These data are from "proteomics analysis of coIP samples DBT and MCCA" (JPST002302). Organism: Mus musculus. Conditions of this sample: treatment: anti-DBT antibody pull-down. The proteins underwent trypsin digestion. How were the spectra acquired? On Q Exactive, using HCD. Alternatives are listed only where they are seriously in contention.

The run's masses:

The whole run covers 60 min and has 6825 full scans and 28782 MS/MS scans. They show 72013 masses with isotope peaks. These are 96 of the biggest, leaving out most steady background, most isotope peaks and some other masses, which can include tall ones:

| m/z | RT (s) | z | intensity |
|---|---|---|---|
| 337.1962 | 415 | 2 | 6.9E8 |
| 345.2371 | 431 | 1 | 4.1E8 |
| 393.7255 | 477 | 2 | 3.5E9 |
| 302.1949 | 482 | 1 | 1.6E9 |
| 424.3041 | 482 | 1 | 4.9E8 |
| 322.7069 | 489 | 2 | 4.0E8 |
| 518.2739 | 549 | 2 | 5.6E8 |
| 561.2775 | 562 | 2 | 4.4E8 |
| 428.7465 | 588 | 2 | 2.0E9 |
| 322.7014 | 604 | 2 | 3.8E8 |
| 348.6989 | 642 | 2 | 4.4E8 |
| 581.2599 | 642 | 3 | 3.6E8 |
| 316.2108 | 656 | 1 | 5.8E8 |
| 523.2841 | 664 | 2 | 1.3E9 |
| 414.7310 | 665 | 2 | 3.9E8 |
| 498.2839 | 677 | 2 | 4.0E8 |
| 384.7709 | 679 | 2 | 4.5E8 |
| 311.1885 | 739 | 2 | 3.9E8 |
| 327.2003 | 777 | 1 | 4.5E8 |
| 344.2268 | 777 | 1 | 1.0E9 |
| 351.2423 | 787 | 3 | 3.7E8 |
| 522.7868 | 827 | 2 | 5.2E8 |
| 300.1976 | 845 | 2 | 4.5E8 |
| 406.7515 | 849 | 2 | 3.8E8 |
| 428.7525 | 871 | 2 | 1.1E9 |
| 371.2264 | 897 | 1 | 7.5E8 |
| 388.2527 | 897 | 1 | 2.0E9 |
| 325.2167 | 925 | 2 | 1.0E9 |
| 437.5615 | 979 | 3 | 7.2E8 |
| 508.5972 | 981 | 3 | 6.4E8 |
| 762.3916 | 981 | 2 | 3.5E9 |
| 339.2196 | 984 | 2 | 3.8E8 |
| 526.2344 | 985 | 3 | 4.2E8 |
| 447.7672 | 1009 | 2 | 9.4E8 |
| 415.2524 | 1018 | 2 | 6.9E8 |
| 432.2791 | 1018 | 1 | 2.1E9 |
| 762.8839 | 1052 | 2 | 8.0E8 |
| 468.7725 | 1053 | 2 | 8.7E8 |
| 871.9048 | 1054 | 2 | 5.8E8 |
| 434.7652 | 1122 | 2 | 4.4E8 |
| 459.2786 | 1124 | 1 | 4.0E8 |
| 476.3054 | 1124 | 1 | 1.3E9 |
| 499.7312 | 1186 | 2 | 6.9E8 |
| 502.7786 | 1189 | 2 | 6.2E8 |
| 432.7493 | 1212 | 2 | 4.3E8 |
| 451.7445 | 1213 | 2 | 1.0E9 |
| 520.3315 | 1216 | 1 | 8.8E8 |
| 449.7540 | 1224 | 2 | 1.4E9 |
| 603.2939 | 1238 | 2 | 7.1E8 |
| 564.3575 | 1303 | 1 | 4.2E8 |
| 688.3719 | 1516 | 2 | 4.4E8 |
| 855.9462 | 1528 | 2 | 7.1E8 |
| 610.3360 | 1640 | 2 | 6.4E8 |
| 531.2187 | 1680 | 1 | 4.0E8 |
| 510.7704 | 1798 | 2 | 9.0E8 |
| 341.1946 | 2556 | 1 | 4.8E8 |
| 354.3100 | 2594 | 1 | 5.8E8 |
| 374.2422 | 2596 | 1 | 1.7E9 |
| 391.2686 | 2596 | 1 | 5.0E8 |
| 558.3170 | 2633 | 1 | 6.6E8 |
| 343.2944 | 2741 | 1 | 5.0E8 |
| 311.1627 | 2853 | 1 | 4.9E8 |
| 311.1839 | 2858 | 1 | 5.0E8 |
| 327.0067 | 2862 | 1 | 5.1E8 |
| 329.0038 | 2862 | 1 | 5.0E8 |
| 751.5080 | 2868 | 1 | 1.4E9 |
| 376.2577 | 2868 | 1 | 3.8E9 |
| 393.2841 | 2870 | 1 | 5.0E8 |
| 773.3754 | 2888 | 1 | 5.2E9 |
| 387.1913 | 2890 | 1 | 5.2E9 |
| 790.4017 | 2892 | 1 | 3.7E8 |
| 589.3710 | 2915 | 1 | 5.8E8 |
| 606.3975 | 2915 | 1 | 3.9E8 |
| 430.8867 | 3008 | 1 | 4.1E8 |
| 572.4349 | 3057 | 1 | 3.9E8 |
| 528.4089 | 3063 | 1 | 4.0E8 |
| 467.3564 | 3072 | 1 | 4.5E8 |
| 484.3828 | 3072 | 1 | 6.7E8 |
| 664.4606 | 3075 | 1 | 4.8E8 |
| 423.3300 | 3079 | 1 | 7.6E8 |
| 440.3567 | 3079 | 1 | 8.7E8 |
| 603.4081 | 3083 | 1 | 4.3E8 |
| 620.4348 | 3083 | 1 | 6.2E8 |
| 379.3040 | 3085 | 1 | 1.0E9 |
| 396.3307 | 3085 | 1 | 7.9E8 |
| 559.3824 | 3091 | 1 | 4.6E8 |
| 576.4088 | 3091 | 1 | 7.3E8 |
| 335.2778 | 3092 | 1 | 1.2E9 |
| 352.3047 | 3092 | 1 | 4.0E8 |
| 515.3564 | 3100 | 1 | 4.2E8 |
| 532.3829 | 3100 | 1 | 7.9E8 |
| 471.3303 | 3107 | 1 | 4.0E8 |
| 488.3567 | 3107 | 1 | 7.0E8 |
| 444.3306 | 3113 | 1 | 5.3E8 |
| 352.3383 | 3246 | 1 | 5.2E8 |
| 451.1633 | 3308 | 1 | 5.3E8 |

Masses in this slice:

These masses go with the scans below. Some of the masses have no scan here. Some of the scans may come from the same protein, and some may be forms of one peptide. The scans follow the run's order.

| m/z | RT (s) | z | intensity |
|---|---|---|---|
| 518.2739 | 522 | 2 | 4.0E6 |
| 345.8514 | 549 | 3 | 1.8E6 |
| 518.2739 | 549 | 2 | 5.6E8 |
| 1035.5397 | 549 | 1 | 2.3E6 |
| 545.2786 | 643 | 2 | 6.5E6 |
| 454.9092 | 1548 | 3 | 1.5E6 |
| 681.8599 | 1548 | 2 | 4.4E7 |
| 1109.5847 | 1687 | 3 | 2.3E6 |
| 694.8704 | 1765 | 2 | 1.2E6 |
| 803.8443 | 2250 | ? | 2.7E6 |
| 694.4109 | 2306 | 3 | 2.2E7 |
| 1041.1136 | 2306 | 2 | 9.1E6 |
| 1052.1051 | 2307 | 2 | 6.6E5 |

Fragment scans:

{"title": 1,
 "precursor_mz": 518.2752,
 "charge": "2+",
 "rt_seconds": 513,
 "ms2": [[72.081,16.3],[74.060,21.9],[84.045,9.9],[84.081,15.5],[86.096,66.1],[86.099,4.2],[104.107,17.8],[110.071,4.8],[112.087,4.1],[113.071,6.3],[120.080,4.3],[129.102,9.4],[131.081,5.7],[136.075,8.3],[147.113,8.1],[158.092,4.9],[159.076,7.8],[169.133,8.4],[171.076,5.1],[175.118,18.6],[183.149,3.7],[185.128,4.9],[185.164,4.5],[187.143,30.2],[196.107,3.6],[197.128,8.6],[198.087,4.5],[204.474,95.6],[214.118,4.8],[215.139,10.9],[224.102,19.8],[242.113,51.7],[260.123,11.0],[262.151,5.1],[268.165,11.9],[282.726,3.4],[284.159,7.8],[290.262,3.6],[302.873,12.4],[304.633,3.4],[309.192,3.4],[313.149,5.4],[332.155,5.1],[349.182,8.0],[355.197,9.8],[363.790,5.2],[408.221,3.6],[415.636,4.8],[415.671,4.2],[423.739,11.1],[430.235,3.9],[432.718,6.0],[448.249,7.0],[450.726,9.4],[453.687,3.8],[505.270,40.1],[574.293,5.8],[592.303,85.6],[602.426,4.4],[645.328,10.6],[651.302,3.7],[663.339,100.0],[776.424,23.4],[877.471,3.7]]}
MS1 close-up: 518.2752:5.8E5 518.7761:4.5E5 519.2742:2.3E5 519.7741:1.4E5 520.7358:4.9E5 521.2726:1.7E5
Proposed peptide: ASTLASGVSSR
Chance of being right: 99%
Close rivals: none
Matched peaks:
175.118  y1
262.151  y2
349.182  y3
448.249  y4
505.270  y5
592.303  y6
663.339  y7
776.424  y8
877.471  y9
159.076  b2
260.123  b3
158.092  y1-NH3
332.155  y3-NH3
430.235  y4-H2O
574.293  y6-H2O
645.328  y7-H2O
242.113  b3-H2O
355.197  b4-H2O
131.081  a2
185.128  internal-LA
187.143  internal-TL-CO
197.128  internal-TL-H2O
215.139  internal-TL
72.081  Imm-V
74.060  Imm-T
86.096  Imm-L/I
112.087  Imm-R-NH3

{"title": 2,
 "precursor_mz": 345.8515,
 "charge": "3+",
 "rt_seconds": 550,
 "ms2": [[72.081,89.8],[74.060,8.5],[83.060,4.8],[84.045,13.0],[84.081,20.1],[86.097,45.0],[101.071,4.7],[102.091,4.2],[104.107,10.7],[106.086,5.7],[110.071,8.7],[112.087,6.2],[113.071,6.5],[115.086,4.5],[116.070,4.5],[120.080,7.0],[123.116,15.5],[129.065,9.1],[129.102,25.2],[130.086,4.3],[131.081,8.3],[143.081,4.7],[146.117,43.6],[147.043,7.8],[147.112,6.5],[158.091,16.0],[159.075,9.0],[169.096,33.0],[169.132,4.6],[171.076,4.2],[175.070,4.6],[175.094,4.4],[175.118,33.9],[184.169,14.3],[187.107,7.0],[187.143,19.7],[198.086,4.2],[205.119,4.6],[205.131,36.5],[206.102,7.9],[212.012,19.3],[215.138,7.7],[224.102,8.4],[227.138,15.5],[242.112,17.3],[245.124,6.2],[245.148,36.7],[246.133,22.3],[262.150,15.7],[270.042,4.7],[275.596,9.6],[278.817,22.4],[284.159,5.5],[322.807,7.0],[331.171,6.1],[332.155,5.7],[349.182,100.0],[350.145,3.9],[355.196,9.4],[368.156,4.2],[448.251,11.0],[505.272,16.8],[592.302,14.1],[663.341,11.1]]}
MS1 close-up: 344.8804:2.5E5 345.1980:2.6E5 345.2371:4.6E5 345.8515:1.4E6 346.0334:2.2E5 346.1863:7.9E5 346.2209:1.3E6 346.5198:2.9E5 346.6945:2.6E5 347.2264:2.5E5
The same neutral mass as scan 1, in a different charge state. Shared peaks include that scan's b2, y1, y2, y3, y4, y5, y6 and y7.
Proposed peptide: ASTLASGVSSR
Chance of being right: 99%
Close rivals: none
Matched peaks:
175.118  y1
262.150  y2
349.182  y3
175.094  y3++
448.251  y4
505.272  y5
592.302  y6
663.341  y7
159.075  b2
158.091  y1-NH3
245.124  y2-NH3
331.171  y3-H2O
332.155  y3-NH3
242.112  b3-H2O
355.196  b4-H2O
131.081  a2
169.096  internal-VS-H2O
175.070  internal-SS
187.107  internal-VS
187.143  internal-TL-CO
215.138  internal-TL
72.081  Imm-V
74.060  Imm-T
86.097  Imm-L/I
112.087  Imm-R-NH3

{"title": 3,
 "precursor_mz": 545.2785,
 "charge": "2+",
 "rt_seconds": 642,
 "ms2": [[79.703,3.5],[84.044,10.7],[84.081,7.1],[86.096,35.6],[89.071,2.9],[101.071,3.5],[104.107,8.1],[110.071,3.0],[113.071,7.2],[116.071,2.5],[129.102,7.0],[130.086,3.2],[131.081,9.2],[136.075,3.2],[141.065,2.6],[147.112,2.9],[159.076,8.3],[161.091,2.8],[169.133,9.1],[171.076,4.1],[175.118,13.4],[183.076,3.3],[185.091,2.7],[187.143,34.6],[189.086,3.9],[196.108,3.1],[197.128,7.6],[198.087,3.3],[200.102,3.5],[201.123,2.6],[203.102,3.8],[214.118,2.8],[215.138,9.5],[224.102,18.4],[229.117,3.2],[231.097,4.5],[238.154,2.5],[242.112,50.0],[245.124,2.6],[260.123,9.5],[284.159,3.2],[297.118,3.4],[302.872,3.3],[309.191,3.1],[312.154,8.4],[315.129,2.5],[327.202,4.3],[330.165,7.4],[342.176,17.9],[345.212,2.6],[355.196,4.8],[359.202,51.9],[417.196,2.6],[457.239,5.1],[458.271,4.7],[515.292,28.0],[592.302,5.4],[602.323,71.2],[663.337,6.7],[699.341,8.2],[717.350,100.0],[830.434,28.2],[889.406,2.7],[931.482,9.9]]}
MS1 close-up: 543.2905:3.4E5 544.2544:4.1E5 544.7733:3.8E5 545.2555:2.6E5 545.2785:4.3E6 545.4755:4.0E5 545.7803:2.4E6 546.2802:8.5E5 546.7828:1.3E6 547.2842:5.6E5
Proposed peptide: ASTLDSGVPSR
Chance of being right: 75%
Close rivals: none
Matched peaks:
175.118  y1
359.202  y3
458.271  y4
515.292  y5
602.323  y6
717.350  y7
830.434  y8
931.482  y9
159.076  b2
260.123  b3
245.124  y2-NH3
342.176  y3-NH3
699.341  y7-H2O
457.239  y9-H2O++
141.065  b2-H2O
242.112  b3-H2O
355.196  b4-H2O
131.081  a2
161.091  internal-ST-CO
169.133  internal-VP-CO
171.076  internal-ST-H2O
185.091  internal-PS
187.143  internal-TL-CO
189.086  internal-ST
197.128  internal-VP
201.123  internal-LD-CO
215.138  internal-TL
229.117  internal-LD
284.159  internal-VPS
312.154  internal-TLD-H2O
330.165  internal-TLD
417.196  internal-STLD
86.096  Imm-L/I

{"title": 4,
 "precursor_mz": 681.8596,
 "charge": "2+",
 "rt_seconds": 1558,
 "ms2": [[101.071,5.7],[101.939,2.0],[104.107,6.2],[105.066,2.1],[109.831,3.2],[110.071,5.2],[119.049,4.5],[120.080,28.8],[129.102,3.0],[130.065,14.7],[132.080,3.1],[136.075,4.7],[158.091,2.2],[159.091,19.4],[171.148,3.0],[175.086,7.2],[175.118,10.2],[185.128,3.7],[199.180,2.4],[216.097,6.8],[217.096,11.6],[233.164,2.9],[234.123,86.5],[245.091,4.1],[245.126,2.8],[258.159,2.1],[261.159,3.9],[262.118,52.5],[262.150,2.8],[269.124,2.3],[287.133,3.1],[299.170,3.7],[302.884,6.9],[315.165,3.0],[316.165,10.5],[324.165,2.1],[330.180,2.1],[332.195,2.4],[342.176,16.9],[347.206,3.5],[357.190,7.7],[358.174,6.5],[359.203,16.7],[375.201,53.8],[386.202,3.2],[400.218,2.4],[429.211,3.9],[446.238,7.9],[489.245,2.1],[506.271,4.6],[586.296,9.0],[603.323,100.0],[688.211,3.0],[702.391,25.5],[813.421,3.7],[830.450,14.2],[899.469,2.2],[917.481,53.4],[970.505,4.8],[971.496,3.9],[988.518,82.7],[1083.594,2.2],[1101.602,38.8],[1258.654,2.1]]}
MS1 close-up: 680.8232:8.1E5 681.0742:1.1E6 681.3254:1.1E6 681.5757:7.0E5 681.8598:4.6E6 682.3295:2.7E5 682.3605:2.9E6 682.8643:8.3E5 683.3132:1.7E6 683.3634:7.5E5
Proposed peptide: NFLASQVPFPSR
Chance of being right: 99%
Close rivals: none
Matched peaks:
175.118  y1
262.150  y2
359.203  y3
506.271  y4
603.323  y5
702.391  y6
830.450  y7
917.481  y8
988.518  y9
1101.602  y10
262.118  b2
375.201  b3
446.238  b4
158.091  y1-NH3
245.126  y2-NH3
342.176  y3-NH3
489.245  y4-NH3
586.296  y5-NH3
813.421  y7-NH3
899.469  y8-H2O
970.505  y9-H2O
971.496  y9-NH3
1083.594  y10-H2O
245.091  b2-NH3
357.190  b3-H2O
358.174  b3-NH3
429.211  b4-NH3
234.123  a2
347.206  a3
185.128  internal-LA
216.097  internal-SQ
233.164  internal-FL-CO
261.159  internal-FL
269.124  internal-ASQ-H2O
287.133  internal-ASQ
315.165  internal-SQV
332.195  internal-FLA
386.202  internal-ASQV
400.218  internal-LASQ
101.071  Imm-Q
120.080  Imm-F

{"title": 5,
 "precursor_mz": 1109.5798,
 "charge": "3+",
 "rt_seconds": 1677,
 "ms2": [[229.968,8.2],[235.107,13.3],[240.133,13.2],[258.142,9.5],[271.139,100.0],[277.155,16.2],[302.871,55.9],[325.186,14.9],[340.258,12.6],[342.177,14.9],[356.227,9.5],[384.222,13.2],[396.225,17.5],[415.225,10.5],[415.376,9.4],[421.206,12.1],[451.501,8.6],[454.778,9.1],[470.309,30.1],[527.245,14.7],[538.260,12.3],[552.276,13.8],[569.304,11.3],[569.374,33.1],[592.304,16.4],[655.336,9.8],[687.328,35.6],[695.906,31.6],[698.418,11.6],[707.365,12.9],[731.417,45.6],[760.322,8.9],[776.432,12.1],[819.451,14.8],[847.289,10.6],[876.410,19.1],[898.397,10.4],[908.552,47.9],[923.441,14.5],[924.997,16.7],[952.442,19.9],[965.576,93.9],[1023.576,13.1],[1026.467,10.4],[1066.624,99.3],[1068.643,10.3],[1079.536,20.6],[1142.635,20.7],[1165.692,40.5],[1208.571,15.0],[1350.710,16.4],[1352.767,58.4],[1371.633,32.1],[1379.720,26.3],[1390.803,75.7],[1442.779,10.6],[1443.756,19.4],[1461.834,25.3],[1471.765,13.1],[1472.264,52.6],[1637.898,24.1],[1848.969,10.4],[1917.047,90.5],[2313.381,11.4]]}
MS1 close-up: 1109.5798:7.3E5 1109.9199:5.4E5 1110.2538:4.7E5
Proposed peptide: GVNIGGAGSYIYEKPQTEAPQVTGPIEVPVVR selected as M+1
Chance of being right: 65%
Close rivals: GVNIGGAGSYIYEKPQ(+0.98)TEAPQVTGPIEVPVVR (prob. 20%)
Matched peaks under the best match:
470.309  y4
569.374  y5
698.418  y6
908.552  y8
454.778  y8++
965.576  y9
1066.624  y10
1165.692  y11
1390.803  y13
695.906  y13++
1461.834  y14
731.417  y14++
1917.047  y18
1350.710  y24++
1471.765  y28++
271.139  b3
384.222  b4
569.304  b7
876.410  b10
356.227  y3-NH3
552.276  b7-NH3
240.133  internal-EK-H2O
258.142  internal-EK
277.155  internal-YI
325.186  internal-PQV
342.177  internal-NIGG
396.225  internal-APQV
421.206  internal-YEK
527.245  internal-SYIY
1472.264  y28++ iso1

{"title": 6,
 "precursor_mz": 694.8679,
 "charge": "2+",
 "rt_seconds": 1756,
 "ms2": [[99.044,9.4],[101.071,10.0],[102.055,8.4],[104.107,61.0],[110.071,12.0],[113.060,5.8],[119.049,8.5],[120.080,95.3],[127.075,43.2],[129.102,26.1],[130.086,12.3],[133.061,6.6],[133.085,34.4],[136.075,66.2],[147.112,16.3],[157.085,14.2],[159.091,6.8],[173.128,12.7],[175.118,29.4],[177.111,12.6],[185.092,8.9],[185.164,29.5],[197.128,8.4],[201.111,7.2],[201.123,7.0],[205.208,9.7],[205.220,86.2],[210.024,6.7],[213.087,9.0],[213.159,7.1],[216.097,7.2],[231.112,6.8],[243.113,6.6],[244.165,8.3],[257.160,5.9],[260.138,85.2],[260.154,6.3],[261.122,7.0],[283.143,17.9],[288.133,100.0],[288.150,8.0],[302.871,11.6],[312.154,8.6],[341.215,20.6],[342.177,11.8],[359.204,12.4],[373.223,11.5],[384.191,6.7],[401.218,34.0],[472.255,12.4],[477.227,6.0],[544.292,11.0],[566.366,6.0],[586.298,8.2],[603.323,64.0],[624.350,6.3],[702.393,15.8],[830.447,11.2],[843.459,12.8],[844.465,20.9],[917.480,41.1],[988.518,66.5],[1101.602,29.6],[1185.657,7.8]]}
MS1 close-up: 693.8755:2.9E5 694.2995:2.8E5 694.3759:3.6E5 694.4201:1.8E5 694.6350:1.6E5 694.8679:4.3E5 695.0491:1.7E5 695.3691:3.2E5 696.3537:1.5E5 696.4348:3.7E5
Against scan 4, the neutral mass is about 26.02 Da heavier. Shared peaks include scan 4's y1, y3, y5, y6, y7, y8, y9 and y10. Moved by the same mass: scan 4's b2 to 288.133, b3 to 401.218, b4 to 472.255.
Proposed peptide: (+26.02)-NFLASQVPFPSR
Chance of being right: 80%
Close rivals: none
Matched peaks:
175.118  y1
359.204  y3
603.323  y5
702.393  y6
830.447  y7
917.480  y8
988.518  y9
1101.602  y10
288.133  b2
401.218  b3
472.255  b4
342.177  y3-NH3
586.298  y5-NH3
384.191  b3-NH3
260.138  a2
373.223  a3
185.092  internal-PS
197.128  internal-VP
216.097  internal-SQ
101.071  Imm-Q
120.080  Imm-F

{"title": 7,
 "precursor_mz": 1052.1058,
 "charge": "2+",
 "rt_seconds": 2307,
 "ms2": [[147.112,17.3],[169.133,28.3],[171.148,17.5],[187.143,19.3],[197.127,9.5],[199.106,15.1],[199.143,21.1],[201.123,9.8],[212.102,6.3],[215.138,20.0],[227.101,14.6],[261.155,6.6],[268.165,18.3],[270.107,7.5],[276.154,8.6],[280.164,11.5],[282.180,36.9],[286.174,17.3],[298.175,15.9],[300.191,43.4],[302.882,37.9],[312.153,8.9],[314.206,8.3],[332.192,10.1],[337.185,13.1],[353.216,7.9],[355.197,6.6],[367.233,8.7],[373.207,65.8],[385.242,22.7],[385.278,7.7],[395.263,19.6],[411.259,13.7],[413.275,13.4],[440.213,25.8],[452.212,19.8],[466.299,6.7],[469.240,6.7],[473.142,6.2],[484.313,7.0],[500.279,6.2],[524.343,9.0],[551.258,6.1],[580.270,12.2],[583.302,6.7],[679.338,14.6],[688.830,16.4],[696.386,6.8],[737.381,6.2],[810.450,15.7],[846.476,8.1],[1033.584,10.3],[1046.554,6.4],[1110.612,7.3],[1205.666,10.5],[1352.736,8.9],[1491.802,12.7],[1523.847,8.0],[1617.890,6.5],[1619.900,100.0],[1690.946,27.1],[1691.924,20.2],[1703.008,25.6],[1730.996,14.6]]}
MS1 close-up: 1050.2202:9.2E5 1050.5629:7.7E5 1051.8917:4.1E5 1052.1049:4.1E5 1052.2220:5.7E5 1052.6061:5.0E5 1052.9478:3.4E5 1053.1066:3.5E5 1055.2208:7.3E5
Proposed peptide: no confident match

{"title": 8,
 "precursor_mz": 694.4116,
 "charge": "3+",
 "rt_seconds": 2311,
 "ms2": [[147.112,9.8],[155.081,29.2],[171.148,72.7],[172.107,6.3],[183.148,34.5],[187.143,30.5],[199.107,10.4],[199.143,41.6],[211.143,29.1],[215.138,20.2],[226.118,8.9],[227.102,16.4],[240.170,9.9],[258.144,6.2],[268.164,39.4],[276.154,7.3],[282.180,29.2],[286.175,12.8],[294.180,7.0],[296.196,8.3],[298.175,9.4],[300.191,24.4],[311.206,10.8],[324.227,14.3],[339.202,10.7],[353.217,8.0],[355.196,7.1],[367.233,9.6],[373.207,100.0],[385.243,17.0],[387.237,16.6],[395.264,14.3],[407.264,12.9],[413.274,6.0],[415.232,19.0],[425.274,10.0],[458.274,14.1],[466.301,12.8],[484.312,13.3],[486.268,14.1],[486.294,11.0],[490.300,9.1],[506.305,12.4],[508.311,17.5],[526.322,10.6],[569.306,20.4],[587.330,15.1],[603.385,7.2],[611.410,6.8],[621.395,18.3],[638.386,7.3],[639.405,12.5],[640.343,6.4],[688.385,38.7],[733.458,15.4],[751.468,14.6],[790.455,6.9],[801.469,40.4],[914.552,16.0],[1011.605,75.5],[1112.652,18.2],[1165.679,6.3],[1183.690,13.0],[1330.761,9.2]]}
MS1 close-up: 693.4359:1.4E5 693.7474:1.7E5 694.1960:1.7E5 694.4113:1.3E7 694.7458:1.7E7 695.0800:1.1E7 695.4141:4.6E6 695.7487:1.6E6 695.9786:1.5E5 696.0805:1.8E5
Proposed peptide: VVTIAPGLFATPLLTTLPEK
Chance of being right: 99%
Close rivals: none
Matched peaks:
147.112  y1
276.154  y2
373.207  y3
486.294  y4
688.385  y6
801.469  y7
914.552  y8
1011.605  y9
506.305  y9++
1112.652  y10
1183.690  y11
1330.761  y12
199.143  b2
300.191  b3
413.274  b4
484.312  b5
638.386  b7
751.468  b8
258.144  y2-H2O
355.196  y3-H2O
1165.679  y11-H2O
790.455  y15-H2O++
282.180  b3-H2O
395.264  b4-H2O
466.301  b5-H2O
733.458  b8-H2O
171.148  a2
155.081  internal-PG
183.148  internal-PL-CO
187.143  internal-TI-CO
199.107  internal-TP
211.143  internal-PL
215.138  internal-TI
226.118  internal-APG
227.102  internal-PE
268.164  internal-PGL
286.175  internal-TIA
324.227  internal-PLL
339.202  internal-IAPG
385.243  internal-VTIA
415.232  internal-PGLF
425.274  internal-TPLL
486.268  internal-PGLFA
526.322  internal-PLLTT
639.405  internal-PLLTTL

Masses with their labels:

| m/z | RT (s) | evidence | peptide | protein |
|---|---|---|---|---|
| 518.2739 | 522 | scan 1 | ASTLASGVSSR | - |
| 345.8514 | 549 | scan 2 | ASTLASGVSSR | - |
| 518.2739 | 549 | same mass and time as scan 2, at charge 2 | ASTLASGVSSR | - |
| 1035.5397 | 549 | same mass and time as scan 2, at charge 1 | ASTLASGVSSR | - |
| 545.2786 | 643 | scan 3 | ASTLDSGVPSR (uncertain) | - |
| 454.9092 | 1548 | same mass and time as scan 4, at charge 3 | NFLASQVPFPSR | Hsd17b10 |
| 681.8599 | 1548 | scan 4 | NFLASQVPFPSR | Hsd17b10 |
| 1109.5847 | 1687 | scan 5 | GVNIGGAGSYIYEKPQTEAPQVTGPIEVPVVR selected as M+1 (uncertain) | Crip2 |
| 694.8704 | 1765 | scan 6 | (+26.02)-NFLASQVPFPSR (uncertain) | Hsd17b10, if the peptide is right |
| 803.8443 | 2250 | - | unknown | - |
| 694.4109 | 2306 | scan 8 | VVTIAPGLFATPLLTTLPEK | Hsd17b10 |
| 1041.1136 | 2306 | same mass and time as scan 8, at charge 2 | VVTIAPGLFATPLLTTLPEK | Hsd17b10 |
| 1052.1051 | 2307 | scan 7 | unknown | - |

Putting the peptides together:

- Scans 4 and 8: 2 peptides of 3-hydroxyacyl-CoA dehydrogenase type-2 (Hsd17b10, O08756). These scans cover residues 193-212 and 215-226 of its 261 residues. Scan 6 may belong here too.